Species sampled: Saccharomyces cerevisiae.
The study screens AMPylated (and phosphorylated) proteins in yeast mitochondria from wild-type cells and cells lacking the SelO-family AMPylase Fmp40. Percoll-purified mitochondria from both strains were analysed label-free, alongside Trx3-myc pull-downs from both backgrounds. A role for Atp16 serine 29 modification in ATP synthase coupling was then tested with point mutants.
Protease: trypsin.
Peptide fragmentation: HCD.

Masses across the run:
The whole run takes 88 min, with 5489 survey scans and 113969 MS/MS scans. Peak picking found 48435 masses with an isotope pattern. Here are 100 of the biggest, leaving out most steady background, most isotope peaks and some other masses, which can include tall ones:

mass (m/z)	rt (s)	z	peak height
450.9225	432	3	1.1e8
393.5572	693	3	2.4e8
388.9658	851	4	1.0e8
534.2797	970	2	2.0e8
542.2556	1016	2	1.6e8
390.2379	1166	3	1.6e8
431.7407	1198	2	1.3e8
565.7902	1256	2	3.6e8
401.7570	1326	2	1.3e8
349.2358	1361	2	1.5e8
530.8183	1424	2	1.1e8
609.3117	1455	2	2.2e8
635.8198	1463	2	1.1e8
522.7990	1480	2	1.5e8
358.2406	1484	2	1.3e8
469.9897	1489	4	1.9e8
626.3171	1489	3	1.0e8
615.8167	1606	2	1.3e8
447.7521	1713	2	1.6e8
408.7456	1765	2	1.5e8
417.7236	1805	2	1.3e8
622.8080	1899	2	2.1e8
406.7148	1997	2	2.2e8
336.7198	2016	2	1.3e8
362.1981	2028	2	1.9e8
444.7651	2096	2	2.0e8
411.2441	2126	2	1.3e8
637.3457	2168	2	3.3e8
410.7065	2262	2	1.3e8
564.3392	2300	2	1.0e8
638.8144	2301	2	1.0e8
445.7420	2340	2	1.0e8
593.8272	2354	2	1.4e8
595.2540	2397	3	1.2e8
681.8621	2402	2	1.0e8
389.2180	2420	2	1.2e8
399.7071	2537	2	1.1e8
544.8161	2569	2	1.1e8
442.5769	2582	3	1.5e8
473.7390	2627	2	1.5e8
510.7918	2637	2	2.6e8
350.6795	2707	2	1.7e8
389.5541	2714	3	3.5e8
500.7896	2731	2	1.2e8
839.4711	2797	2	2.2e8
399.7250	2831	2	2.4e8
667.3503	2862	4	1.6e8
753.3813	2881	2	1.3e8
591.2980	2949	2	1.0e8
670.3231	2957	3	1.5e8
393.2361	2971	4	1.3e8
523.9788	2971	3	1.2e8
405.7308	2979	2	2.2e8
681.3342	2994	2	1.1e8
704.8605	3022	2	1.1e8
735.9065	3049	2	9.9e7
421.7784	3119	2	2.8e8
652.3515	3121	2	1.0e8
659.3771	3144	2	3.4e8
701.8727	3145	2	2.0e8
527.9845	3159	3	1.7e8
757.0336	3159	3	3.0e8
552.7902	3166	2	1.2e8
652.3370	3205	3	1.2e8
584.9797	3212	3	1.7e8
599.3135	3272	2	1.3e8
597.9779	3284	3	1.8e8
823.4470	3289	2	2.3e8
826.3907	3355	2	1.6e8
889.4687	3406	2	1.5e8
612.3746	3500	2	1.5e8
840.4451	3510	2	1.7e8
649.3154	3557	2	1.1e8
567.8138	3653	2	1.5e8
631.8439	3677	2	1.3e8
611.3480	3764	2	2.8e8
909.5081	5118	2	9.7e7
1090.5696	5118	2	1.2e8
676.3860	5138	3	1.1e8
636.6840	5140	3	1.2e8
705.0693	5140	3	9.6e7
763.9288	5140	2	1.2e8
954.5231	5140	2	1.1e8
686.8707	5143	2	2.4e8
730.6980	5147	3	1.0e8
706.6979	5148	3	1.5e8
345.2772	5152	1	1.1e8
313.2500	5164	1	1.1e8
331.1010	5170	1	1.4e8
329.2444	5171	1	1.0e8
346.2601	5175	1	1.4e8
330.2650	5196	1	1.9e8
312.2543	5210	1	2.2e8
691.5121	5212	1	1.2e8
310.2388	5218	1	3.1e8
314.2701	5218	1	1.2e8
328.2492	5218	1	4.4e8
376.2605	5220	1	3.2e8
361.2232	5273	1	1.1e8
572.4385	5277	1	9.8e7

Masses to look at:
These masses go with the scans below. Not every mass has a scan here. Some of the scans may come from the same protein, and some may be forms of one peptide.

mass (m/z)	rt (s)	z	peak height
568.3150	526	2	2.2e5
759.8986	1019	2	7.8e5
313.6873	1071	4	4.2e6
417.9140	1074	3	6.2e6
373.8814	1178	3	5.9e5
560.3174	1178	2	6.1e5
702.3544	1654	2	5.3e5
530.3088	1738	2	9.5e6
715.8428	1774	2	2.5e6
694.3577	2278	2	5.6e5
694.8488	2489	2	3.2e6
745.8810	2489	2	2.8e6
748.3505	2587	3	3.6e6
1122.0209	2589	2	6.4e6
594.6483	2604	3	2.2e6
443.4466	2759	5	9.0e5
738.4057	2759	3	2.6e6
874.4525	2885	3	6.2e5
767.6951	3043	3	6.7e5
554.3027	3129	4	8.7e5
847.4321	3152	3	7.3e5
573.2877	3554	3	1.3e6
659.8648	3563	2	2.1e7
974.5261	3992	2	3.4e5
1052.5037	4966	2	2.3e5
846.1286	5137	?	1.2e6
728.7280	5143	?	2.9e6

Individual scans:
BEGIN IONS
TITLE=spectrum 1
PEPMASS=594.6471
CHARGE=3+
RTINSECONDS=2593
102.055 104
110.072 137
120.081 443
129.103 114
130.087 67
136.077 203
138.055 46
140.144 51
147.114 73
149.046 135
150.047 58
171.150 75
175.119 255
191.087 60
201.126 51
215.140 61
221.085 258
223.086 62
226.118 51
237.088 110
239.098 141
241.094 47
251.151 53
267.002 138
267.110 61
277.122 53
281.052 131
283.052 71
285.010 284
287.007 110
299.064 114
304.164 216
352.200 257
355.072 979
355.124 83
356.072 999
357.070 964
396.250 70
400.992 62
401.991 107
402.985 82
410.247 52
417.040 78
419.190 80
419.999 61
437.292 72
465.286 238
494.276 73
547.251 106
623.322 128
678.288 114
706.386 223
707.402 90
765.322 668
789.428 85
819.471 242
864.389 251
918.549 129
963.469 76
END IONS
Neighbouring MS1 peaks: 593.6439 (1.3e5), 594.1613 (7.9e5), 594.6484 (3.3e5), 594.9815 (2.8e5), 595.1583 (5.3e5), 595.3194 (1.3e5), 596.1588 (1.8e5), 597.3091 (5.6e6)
Proposed sequence: LTHIPSGIVVSMQDER 99%
Peak identities: y6 = 765.322, b3 = 352.200, y1 = 175.119, y7 = 864.389, b8 = 819.471, b4 = 465.286, b7 = 706.386, y2 = 304.164, Imm-H = 110.072, b9 = 918.549, y5 = 678.288, y4 = 547.251, Imm-E = 102.055, y3 = 419.190, y8 = 963.469, a4 = 437.292, b2 = 215.140, b8++ = 410.247

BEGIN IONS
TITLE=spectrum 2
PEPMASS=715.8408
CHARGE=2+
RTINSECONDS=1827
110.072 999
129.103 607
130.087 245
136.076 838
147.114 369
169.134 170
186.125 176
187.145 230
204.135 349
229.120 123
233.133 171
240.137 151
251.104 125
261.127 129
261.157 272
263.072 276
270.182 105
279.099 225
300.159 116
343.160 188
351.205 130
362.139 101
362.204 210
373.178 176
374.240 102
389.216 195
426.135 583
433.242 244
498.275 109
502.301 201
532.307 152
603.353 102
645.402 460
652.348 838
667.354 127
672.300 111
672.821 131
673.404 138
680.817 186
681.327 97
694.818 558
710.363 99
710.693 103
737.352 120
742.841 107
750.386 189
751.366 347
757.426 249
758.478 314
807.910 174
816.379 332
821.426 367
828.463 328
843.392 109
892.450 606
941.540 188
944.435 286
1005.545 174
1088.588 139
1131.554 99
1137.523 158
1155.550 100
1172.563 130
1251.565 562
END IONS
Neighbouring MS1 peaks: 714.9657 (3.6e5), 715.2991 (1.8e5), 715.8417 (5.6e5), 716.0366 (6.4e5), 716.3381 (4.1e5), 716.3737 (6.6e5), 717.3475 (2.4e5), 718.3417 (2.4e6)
Proposed sequence: YDM(+15.99)LAATM(+15.99)LGQGK 99%
Peak identities: Imm-Y = 136.076, y1-H2O = 129.103, b3 = 426.135, y1 = 147.114, y8 = 821.426, y2 = 204.135, y9-CH4SO = 828.463, y8-CH4SO = 757.426, y1-NH3 = 130.087, b2 = 279.099, y5 = 502.301, y4 = 389.216, y7 = 750.386, y2-H2O = 186.125, y10 = 1005.545, y11-CH4SO = 1088.588, a2 = 251.104, b3-CH4SO = 362.139
Likely also present: RDNTTEVYSANHILVATGGK, 3+, precursor 716.04. Ions: y3 = 261.157, y4 = 362.204, y5 = 433.242, y8 = 758.478, b10 = 1137.523, b11 = 1251.565

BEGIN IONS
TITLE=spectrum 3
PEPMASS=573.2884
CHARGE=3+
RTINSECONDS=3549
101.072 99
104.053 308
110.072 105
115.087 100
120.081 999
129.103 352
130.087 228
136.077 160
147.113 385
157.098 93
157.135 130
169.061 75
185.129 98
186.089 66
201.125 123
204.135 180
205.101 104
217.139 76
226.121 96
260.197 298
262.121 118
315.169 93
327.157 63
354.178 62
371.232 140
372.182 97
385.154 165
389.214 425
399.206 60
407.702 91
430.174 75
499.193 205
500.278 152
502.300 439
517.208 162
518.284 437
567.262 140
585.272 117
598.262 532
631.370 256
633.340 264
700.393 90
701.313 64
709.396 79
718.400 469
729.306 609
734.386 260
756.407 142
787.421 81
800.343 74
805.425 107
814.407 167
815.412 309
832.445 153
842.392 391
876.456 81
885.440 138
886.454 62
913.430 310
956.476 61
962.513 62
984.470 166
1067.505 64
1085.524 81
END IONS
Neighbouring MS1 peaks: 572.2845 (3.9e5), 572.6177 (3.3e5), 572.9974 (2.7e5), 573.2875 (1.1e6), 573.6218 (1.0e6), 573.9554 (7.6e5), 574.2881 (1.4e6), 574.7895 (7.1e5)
Compared with scan 2, this peptide measures about 287.18 Da heavier. Recurring here: that scan's y1, y2, y4 and y5.
Proposed sequence: YRYDMLAATMLGQGK 99%
Peak identities: b5 = 729.306, b4 = 598.262, y5 = 502.300, y4 = 389.214, b6 = 842.392, y1 = 147.113, y1-H2O = 129.103, b7 = 913.430, Imm-M = 104.053, y6 = 633.340, y7 = 734.386, y1-NH3 = 130.087, y2 = 204.135, b8 = 984.470, Imm-Y = 136.077, internal LA-CO = 157.135, y8 = 805.425, Imm-Q = 101.072, internal LA = 185.129, y4-NH3 = 372.182, y3-NH3 = 315.169, y9 = 876.456, y8-H2O = 787.421, b9 = 1085.524, internal GQ = 186.089, b9-H2O = 1067.505, a5 = 701.313

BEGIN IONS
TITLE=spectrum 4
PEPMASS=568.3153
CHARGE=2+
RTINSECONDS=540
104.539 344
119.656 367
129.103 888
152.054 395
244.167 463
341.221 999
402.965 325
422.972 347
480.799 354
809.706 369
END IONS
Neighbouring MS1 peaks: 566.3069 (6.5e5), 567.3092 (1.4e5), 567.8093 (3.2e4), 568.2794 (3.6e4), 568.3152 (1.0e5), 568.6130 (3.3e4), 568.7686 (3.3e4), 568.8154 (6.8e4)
Proposed sequence: KGYVTM(+15.99)VPPK 60%
Peak identities: y3 = 341.221, y1-H2O = 129.103, y2 = 244.167

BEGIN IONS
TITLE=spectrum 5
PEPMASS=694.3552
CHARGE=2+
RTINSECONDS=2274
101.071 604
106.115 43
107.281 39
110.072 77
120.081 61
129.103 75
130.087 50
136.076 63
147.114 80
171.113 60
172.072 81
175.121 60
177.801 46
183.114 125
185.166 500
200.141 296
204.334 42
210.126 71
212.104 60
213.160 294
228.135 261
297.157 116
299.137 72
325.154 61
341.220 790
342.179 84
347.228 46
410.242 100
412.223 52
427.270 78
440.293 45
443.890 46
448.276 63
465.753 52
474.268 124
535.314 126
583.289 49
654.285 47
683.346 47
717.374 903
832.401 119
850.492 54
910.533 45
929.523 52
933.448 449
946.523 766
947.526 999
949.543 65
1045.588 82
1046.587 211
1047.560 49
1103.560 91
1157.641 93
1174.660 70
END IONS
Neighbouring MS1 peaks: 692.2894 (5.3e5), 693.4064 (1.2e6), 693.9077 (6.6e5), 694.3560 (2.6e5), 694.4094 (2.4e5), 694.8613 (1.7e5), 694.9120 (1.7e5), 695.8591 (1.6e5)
Proposed sequence: LGNGITDPSMNIR 99%
Peak identities: y6 = 717.374, y8 = 933.448, y7 = 832.401, y10 = 1103.560, b4 = 342.179, b4-NH3 = 325.154, b2 = 171.113, y1 = 175.121
Likely also present: LVQVPNSISTTVK, 2+, precursor 693.41. Ions: y1 = 147.114, b2 = 213.160, b3 = 341.220, y3 = 347.228, y4 = 448.276, y5 = 535.314, y9 = 946.523, y10 = 1045.588

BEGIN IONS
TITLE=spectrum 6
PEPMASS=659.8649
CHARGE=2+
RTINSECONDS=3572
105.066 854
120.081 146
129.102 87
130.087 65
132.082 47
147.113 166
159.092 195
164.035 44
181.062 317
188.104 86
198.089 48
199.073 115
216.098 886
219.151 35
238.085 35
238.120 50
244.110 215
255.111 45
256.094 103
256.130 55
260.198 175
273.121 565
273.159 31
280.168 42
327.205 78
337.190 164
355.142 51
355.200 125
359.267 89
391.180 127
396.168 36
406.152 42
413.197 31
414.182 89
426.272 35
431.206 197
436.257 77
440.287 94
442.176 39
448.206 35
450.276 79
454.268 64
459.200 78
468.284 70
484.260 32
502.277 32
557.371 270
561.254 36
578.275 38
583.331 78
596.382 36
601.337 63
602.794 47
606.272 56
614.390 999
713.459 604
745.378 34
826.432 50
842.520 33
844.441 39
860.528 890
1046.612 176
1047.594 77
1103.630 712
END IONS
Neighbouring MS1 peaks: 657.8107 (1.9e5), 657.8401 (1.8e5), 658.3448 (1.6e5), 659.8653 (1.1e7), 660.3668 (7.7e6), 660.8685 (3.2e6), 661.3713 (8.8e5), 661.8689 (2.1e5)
Proposed sequence: SQGWFVGPTVIK 99%
Peak identities: y6 = 614.390, y8 = 860.528, b2 = 216.098, y10 = 1103.630, y7 = 713.459, b3 = 273.121, y5 = 557.371, internal GW = 244.110, a4 = 431.206, Imm-W = 159.092, y9 = 1046.612, y2 = 260.198, y1 = 147.113, Imm-F = 120.081, internal GWF = 391.180, internal VGPT = 355.200, b2-NH3 = 199.073, b3-NH3 = 256.094, y3 = 359.267, y1-H2O = 129.102, a2 = 188.104, b4 = 459.200, y1-NH3 = 130.087, b5 = 606.272, internal GPT = 256.130, internal GPT-H2O = 238.120, b2-H2O = 198.089, b3-H2O = 255.111, b4-NH3 = 442.176, a5 = 578.275, y6-H2O = 596.382, y8-H2O = 842.520

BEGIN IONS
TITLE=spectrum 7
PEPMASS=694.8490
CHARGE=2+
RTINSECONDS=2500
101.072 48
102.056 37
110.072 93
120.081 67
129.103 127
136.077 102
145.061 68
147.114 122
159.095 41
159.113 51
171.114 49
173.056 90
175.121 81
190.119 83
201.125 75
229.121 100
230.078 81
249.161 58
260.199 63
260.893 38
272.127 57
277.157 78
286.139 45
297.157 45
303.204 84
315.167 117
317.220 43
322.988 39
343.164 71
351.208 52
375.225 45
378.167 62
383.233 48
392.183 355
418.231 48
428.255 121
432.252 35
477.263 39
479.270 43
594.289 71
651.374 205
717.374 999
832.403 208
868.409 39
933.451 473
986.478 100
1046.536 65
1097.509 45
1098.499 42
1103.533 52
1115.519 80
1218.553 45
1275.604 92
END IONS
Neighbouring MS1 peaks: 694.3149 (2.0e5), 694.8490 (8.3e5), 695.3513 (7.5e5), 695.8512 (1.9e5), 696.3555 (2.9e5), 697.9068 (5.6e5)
Compared with scan 5, the neutral mass is about 0.99 Da heavier. Recurring here: scan 5's b2, y1, y6, y7 and y8. Shifted by that mass: that scan's b4 to 343.164.
Proposed sequence: LGN(+0.98)GITDPSMNIR 99%
Peak identities: y6 = 717.374, y8 = 933.451, y7 = 832.403, a4 = 315.167, y12 = 1275.604, internal GN(+0.98)G = 230.078, y1 = 175.121, b4 = 343.164, y9 = 1046.536, b2 = 171.114, b3 = 286.139

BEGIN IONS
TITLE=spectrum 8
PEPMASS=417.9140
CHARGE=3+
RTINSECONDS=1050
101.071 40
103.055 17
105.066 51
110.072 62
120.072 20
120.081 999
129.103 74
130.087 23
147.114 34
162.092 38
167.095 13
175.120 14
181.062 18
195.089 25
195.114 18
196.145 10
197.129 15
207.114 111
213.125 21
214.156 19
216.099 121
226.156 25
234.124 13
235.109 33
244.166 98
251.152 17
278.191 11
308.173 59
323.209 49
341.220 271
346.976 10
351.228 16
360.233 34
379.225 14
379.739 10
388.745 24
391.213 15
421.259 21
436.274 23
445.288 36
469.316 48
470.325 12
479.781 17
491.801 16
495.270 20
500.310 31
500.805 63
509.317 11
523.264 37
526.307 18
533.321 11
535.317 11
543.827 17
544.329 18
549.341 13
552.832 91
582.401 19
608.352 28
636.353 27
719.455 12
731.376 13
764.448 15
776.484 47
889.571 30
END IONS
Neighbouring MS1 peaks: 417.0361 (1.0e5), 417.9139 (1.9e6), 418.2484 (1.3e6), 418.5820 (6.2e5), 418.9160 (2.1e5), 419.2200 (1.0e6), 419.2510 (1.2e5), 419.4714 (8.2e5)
Proposed sequence: FSQLGHIKPPK 99%
Peak identities: Imm-F = 120.081, y3 = 341.220, internal SQ = 216.099, a2 = 207.114, y2 = 244.166, y10++ = 552.832, y1-H2O = 129.103, y9-NH3++ = 500.805, Imm-H = 110.072, internal LGH = 308.173, y3-H2O = 323.209, y4 = 469.316, y7 = 776.484, Imm-Q = 101.071, y8++ = 445.288, y1 = 147.114, y6++ = 360.233, b2 = 235.109, y8 = 889.571, internal GH = 195.089, y2-H2O = 226.156, y7++ = 388.745, y1-NH3 = 130.087, internal LGHI = 421.259, y5 = 582.401, y10-H2O++ M+1 = 544.329, internal PP = 195.114, y10-H2O++ = 543.827, internal HI = 251.152, internal GH-CO = 167.095, y6 = 719.455, y9++ = 509.317

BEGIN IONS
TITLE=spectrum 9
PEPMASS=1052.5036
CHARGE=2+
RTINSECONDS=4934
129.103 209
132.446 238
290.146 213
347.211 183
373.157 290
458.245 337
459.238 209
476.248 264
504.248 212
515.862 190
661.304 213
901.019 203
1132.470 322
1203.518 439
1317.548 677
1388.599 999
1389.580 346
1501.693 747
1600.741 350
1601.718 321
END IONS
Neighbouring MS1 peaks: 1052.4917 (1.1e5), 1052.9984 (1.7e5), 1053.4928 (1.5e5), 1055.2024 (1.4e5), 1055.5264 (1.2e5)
Proposed sequence: unidentified

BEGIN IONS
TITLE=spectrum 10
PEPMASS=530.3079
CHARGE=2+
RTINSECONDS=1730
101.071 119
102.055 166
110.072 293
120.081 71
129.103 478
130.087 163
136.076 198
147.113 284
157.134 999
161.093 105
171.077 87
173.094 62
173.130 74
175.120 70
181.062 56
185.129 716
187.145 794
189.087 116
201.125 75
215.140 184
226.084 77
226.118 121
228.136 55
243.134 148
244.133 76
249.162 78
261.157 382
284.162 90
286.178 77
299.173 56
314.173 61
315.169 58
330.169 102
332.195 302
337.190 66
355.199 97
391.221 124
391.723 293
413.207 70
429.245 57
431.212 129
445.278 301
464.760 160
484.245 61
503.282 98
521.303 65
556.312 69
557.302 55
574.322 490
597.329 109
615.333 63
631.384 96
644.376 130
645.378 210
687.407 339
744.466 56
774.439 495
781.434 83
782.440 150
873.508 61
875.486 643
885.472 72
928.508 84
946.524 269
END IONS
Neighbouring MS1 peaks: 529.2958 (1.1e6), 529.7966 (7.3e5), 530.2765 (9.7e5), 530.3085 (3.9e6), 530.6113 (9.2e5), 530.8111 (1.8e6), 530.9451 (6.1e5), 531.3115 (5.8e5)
Proposed sequence: LATSIELANK 99%
Peak identities: a2 = 157.134, b2 = 185.129, y8 = 875.486, y7 = 774.439, y5 = 574.322, y1-H2O = 129.103, y2 = 261.157, y6 = 687.407, y3 = 332.195, y4 = 445.278, y1 = 147.113, y9 = 946.524, Imm-E = 102.055, y1-NH3 = 130.087, y9-H2O++ = 464.760, internal IE = 243.134, internal TS = 189.087, b6-H2O = 597.329, internal TS-CO = 161.093, internal SIE = 330.169, b4-H2O = 355.199, internal TS-H2O = 171.077, y9-H2O = 928.508, b3 = 286.178, y2-NH3 = 244.133, internal SI = 201.125, internal SI-CO = 173.130, y5-H2O = 556.312, parent-H2O++ = 521.303, b6 = 615.333, internal AT = 173.094, internal ELA = 314.173, y3-NH3 = 315.169, y8-H2O++ = 429.245, internal LAN = 299.173
Likely also present: TLENEEEIKNLEK, 3+, precursor 530.28. Ions: b2 = 215.140, y4 = 503.282, y5 = 631.384, y6 = 744.466, y7 = 873.508

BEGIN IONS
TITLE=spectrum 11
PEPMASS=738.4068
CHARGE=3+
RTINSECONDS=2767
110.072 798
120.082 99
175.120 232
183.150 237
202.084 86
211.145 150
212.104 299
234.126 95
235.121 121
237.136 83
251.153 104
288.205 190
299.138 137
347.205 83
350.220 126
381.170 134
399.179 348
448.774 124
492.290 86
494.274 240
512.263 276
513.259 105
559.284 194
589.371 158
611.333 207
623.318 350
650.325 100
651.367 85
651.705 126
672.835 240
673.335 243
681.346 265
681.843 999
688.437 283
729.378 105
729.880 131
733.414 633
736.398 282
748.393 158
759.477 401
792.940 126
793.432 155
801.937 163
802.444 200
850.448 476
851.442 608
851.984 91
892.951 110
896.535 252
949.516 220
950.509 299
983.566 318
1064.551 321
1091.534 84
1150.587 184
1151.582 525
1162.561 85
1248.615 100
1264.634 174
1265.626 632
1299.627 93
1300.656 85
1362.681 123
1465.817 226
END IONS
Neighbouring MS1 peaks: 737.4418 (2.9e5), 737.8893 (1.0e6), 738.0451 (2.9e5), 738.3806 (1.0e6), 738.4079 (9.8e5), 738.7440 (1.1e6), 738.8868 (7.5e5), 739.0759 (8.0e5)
Proposed sequence: NFHLVHPSANISHAVLSTIR 99%
Peak identities: Imm-H = 110.072, y14++ = 733.414, y7 = 759.477, b3 = 399.179, y9 = 983.566, y6 = 688.437, b4 = 512.263, y8 = 896.535, y1 = 175.120, y14 = 1465.817, b5 = 611.333, y15++ M+1 = 802.444, b10++ = 559.284, y2 = 288.205, y15++ = 801.937, b6 = 748.393, y5 = 589.371, y15-NH3++ = 793.432, b3-H2O = 381.170, internal HLV = 350.220, y15-H2O++ = 792.940, y18+++ M+1 = 651.705, y8++ = 448.774, Imm-F = 120.082, a2 = 234.126, y9++ = 492.290, y18+++ = 651.367, b12-NH3 = 1300.656

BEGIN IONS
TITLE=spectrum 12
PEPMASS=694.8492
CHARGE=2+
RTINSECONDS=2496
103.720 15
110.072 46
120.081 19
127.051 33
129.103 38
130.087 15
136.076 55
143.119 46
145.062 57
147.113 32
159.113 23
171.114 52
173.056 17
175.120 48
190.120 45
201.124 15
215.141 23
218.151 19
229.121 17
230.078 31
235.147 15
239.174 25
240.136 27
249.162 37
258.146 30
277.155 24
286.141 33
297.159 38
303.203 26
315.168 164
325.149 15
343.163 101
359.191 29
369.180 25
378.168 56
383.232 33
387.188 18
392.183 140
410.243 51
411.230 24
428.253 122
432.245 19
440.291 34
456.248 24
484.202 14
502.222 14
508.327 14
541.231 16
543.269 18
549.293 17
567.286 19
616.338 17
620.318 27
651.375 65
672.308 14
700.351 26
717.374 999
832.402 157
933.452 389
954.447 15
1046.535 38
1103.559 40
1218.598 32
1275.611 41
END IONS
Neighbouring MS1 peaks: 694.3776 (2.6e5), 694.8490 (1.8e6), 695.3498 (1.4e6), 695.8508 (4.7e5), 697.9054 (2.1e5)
The same precursor as scan 7 and at about the same time. The peaks in common include scan 7's b3, b4, y1, y6, y7, y8, y9 and y12.
Proposed sequence: LGN(+0.98)GITDPSMNIR 99%
Peak identities: y6 = 717.374, y8 = 933.452, a4 = 315.168, y7 = 832.402, a5 = 428.253, b4 = 343.163, internal GN(+0.98)-CO = 145.062, b2 = 171.114, y1 = 175.120, a2 = 143.119, y12 = 1275.611, y10 = 1103.559, y9 = 1046.535, b3 = 286.141, y11 = 1218.598, internal GN(+0.98)G = 230.078, a3 = 258.146, y6++ = 359.191, y5 = 620.318, y6-NH3 = 700.351, b5 = 456.248, internal IT = 215.141, y10-H2O++ = 543.269, internal N(+0.98)GIT = 387.188, internal GN(+0.98) = 173.056, b4-H2O = 325.149

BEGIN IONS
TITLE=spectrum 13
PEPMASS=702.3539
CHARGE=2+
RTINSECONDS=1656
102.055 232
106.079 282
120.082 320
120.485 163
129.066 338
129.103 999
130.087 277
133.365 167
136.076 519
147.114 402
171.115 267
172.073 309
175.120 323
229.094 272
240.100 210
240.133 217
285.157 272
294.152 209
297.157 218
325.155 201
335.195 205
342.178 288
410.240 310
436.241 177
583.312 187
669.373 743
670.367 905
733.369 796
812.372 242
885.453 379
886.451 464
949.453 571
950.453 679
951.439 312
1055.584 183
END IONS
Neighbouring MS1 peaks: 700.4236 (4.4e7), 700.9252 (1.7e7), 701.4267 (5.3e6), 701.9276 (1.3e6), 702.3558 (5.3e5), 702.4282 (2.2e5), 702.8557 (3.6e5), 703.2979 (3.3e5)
Relative to scan 5, the neutral mass is about 16.00 Da heavier. Shared peaks include scan 5's b2, b4 and y1. Shifted by that mass: that scan's y6 to 733.369, y8 to 949.453.
Proposed sequence: LGNGITDPSM(+15.99)NIR 99%
Peak identities: y6 = 733.369, y6-CH4SO = 669.373, y8 M+1 = 950.453, y8 = 949.453, y8-CH4SO = 885.453, y1 = 175.120, b4 = 342.178, internal GNG = 229.094, b3 = 285.157, b2 = 171.115, b4-NH3 = 325.155

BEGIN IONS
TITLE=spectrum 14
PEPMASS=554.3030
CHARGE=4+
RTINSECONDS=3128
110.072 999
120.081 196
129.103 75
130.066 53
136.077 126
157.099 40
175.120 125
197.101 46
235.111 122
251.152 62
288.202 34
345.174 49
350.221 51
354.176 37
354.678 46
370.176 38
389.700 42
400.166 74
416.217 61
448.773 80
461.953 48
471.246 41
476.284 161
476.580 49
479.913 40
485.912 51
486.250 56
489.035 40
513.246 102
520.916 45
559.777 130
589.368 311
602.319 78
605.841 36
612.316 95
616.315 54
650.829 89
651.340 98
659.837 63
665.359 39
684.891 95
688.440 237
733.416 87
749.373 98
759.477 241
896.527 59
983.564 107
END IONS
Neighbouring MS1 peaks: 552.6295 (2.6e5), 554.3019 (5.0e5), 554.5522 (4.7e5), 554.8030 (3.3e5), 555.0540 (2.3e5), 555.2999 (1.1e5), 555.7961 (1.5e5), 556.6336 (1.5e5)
Relative to scan 11, this peptide measures about 0.98 Da heavier. Recurring here: that scan's y2, y5, y6, y7, y8, y8++, y9 and y14++. Moved by the same mass, divided by the ion's charge: scan 11's b3 to 400.166, b4 to 513.246, b5 to 612.316, b6 to 749.373, b10++ to 559.777.
Proposed sequence: N(+0.98)FHLVHPSANISHAVLSTIR 95%
Peak identities: Imm-H = 110.072, y5 = 589.368, y7 = 759.477, y6 = 688.440, Imm-F = 120.081, y4 = 476.284, b10++ = 559.777, y1 = 175.120, a2 = 235.111, y9 = 983.564, b4 = 513.246, b6 = 749.373, y13++ = 684.891, b5 = 612.316, b12-H2O++ = 650.829, y14++ = 733.416, y8++ = 448.773, b3 = 400.166, b12++ = 659.837, internal HL = 251.152, y8 = 896.527, b13+++ M+1 = 486.250, b11++ = 616.315, b13+++ = 485.912, internal HLV = 350.221, internal PSAN = 370.176, y11++ = 605.841, y2 = 288.202

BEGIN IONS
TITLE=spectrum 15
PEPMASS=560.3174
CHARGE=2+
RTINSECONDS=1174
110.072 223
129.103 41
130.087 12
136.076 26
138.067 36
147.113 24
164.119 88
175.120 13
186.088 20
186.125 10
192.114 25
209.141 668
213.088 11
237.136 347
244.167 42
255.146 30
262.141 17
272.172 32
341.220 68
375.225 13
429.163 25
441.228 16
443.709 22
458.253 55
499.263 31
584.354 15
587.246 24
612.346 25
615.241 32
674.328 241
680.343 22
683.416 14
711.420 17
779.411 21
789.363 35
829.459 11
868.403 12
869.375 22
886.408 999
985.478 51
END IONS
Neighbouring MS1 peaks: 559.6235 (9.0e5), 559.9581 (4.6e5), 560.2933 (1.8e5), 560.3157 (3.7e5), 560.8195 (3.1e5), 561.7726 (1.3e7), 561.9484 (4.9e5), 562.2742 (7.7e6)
Proposed sequence: KGYVTMVPPK 90%
Peak identities: y3 = 341.220, y2 = 244.167, y1-H2O = 129.103, Imm-Y = 136.076, y1 = 147.113, b6 = 680.343, b7 = 779.411, y1-NH3 = 130.087, b2 = 186.125

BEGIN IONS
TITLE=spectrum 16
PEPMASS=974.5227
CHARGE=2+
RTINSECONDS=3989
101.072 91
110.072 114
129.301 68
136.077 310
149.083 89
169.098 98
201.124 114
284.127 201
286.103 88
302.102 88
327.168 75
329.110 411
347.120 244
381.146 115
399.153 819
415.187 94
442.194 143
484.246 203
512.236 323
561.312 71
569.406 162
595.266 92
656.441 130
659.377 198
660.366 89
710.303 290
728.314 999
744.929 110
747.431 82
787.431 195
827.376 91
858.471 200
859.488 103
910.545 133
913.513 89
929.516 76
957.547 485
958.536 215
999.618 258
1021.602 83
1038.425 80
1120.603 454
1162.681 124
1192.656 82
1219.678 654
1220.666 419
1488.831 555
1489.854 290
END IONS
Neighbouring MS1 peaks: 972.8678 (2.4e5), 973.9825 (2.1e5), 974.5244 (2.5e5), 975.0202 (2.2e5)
Proposed sequence: SN(+0.98)GSIPTQYTELSPLLVK 70%
Peak identities: y13 = 1488.831, b4-H2O = 329.110, Imm-Y = 136.077, y9 = 999.618, b4 = 347.120, y5 = 569.406, b5-H2O = 442.194, y6 = 656.441, y10 = 1162.681, y13++ = 744.929, Imm-Q = 101.072, internal PTQ = 327.168

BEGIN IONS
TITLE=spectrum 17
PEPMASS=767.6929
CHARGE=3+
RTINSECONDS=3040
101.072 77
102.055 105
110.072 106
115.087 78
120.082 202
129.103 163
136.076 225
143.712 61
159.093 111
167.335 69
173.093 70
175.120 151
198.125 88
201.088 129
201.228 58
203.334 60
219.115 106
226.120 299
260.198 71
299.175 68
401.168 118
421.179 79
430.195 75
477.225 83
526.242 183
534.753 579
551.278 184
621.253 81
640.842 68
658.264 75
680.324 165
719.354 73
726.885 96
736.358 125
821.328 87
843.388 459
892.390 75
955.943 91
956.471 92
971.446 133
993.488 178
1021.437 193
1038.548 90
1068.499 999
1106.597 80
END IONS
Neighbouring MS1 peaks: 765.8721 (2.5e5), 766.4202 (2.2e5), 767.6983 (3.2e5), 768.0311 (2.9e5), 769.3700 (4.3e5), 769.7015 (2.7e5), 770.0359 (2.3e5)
Proposed sequence: AEAEQEYAELVPQYETTSSR 99%
Peak identities: y9 = 1068.499, y9++ = 534.753, y7 = 843.388, internal PQ = 226.120, Imm-Y = 136.076, y5 = 551.278, y9-NH3++ = 526.242, y6 = 680.324, y1 = 175.120, y8 = 971.446, b2 = 201.088, b4 = 401.168, Imm-E = 102.055, internal PQ-CO = 198.125, b7 = 821.328, y8-H2O++ = 477.225, Imm-Q = 101.072, b6 = 658.264, a2 = 173.093

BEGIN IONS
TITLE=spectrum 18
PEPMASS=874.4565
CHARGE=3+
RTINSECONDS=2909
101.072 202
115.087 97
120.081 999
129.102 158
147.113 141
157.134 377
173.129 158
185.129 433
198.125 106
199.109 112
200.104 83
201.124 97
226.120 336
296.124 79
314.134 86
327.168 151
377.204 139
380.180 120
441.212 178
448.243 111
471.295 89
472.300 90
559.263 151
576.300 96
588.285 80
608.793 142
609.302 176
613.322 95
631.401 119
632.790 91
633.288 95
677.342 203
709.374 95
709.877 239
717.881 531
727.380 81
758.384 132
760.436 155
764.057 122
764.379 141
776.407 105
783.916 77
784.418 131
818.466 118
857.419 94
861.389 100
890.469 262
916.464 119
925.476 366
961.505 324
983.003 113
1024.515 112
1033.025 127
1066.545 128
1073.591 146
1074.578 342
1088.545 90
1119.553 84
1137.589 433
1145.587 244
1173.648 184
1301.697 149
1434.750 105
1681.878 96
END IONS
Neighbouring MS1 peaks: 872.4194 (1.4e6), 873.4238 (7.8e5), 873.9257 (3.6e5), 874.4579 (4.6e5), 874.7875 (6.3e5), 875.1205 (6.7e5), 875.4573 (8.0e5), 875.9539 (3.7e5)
Proposed sequence: ALFPQTNPAN(+0.98)HQQVLANVTQATEK 95%
Peak identities: Imm-F = 120.081, b2 = 185.129, a2 = 157.134, y17++ = 925.476, y10 = 1074.578, internal PQ = 226.120, y9 = 961.505, y8 = 890.469, y21++ = 1145.587, y6 = 677.342, Imm-Q = 101.072, y11 = 1173.648, internal PQTN = 441.212, internal PQTNPA = 609.302, internal VT-CO = 173.129, y1-H2O = 129.102, internal PQT = 327.168, y5-NH3 = 559.263, y12 = 1301.697, y1 = 147.113, y3 = 377.204, y14++ M+1 = 784.418, y19++ = 1033.025, y21+++ = 764.057, y17-H2O++ = 916.464, y19-NH3++ = 1024.515, y4 = 448.243, internal PQ-CO = 198.125, y7 = 776.407, internal VT = 201.124, y15 = 1681.878, y5 = 576.300, y20-NH3++ = 1088.545, internal QA = 200.104, b11-NH3++ = 588.285, y14++ = 783.916

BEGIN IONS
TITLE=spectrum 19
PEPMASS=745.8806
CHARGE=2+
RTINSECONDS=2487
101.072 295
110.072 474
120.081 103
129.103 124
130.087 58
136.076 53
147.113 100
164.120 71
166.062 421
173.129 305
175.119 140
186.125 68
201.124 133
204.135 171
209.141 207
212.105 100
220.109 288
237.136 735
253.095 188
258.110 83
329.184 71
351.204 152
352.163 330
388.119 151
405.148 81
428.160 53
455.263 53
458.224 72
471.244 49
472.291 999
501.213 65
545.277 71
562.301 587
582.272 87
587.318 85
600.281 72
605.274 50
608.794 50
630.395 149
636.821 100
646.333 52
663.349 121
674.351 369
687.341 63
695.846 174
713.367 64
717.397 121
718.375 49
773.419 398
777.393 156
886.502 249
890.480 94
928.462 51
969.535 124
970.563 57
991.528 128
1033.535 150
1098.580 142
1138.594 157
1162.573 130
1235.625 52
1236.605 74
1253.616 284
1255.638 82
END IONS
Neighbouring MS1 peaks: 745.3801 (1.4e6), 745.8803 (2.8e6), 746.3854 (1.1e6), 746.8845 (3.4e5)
Proposed sequence: SLQEM(+15.99)IVSDPSLR 99%
Peak identities: y4 = 472.291, y7 = 773.419, y6 = 674.351, a2 = 173.129, Imm-Q = 101.072, y8 = 886.502, y9 = 1033.535, y10-CH4SO = 1098.580, y1 = 175.119, b2 = 201.124, y10 = 1162.573, y9-CH4SO = 969.535, y11-H2O++ = 636.821, y5 = 587.318, internal QEM(+15.99) = 405.148, b4 = 458.224, b3 = 329.184, y4-NH3 = 455.263
Likely also present: VHDFTLNTPNFGK, 2+, precursor 745.38. Ions: y1 = 147.113, y2 = 204.135, b2 = 237.136, y3 = 351.204, b3 = 352.163, y5 = 562.301, b5 = 600.281, y6 = 663.349, b6 = 713.367, y7 = 777.393, y8 = 890.480, b8 = 928.462, y9 = 991.528, y10 = 1138.594, y11 = 1253.616

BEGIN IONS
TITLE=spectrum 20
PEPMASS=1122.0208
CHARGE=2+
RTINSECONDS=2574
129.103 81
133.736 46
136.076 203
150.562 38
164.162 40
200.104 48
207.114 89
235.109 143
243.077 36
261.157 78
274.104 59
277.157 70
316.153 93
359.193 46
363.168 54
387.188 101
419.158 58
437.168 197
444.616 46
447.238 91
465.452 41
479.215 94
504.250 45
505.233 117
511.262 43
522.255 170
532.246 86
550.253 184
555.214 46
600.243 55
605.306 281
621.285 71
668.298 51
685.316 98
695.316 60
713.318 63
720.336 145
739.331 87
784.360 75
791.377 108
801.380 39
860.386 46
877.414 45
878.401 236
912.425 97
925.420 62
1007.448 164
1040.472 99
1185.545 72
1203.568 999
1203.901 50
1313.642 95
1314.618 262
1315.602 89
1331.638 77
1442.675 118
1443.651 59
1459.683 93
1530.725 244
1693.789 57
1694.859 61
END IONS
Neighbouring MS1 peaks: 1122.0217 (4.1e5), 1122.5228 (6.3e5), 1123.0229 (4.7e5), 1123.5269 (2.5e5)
Proposed sequence: YASDLYAQQPVESADGTWNK 99%
Peak identities: y11 = 1203.568, y5 = 605.306, y14 = 1530.725, y8 = 878.401, Imm-Y = 136.076, b4 = 437.168, b5 = 550.253, a5 = 522.255, y9 = 1007.448, y6 = 720.336, b2 = 235.109, y13-NH3 = 1442.675, y7 = 791.377, internal ASDL = 387.188, b9 = 1040.472, internal SDLY = 479.215, internal SDL = 316.153, y13 = 1459.683, y3 = 447.238, a2 = 207.114, b5-H2O = 532.246, y1-H2O = 129.103, y2 = 261.157, y12 = 1331.638, b7 = 784.360, internal LY = 277.157, b6 = 713.318, internal ASD = 274.104, b4-H2O = 419.158, y15 = 1693.789, internal YAQ = 363.168, internal AQ = 200.104, y8-H2O = 860.386

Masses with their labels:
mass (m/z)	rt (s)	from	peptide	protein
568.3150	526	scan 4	KGYVTM(+15.99)VPPK (uncertain)	YGR021W, if the peptide is right
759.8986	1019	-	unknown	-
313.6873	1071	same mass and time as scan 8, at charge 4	FSQLGHIKPPK	PUT2
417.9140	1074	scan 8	FSQLGHIKPPK	PUT2
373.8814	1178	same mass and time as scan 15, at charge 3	KGYVTMVPPK	YGR021W
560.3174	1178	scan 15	KGYVTMVPPK	YGR021W
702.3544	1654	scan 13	LGNGITDPSM(+15.99)NIR	YGR021W
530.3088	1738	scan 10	LATSIELANK	YGR021W
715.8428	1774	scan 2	YDM(+15.99)LAATM(+15.99)LGQGK	PUT2
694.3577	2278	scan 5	LGNGITDPSMNIR	YGR021W
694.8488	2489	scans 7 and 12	LGN(+0.98)GITDPSMNIR	YGR021W
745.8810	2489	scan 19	SLQEM(+15.99)IVSDPSLR	MRF1
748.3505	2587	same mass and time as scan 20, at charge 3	YASDLYAQQPVESADGTWNK	PUT2
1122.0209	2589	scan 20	YASDLYAQQPVESADGTWNK	PUT2
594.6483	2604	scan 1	LTHIPSGIVVSMQDER	MRF1
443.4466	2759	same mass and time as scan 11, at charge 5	NFHLVHPSANISHAVLSTIR	PUT2
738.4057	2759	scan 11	NFHLVHPSANISHAVLSTIR	PUT2
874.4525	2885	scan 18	ALFPQTNPAN(+0.98)HQQVLANVTQATEK	PUT2
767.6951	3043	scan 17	AEAEQEYAELVPQYETTSSR	MRF1
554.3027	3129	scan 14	N(+0.98)FHLVHPSANISHAVLSTIR	PUT2
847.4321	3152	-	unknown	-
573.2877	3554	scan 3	YRYDMLAATMLGQGK	PUT2
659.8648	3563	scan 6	SQGWFVGPTVIK	PUT2
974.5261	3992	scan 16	SN(+0.98)GSIPTQYTELSPLLVK (uncertain)	MRF1, if the peptide is right
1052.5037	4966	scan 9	unknown	-
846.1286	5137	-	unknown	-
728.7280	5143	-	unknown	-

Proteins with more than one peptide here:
- Scans 1, 17 and 19: 3 peptides of Peptide chain release factor 1, mitochondrial (MRF1, P30775). These scans cover residues 107-139 and 298-313 of its 413 residues. Scan 16 may belong here too.
- Scans 2, 3, 6, 8, 11, 14, 18 and 20: 7 peptides of Delta-1-pyrroline-5-carboxylate dehydrogenase, mitochondrial (PUT2, P07275). These scans cover residues 16-26, 77-100, 139-153, 176-195, 322-341 and 435-446 of its 575 residues.
- Scans 5, 7, 10, 12, 13 and 15: 3 peptides of Probable transcriptional regulatory protein HAH1 (YGR021W, P53212). These scans cover residues 63-85 and 165-174 of its 290 residues. Scan 4 may belong here too.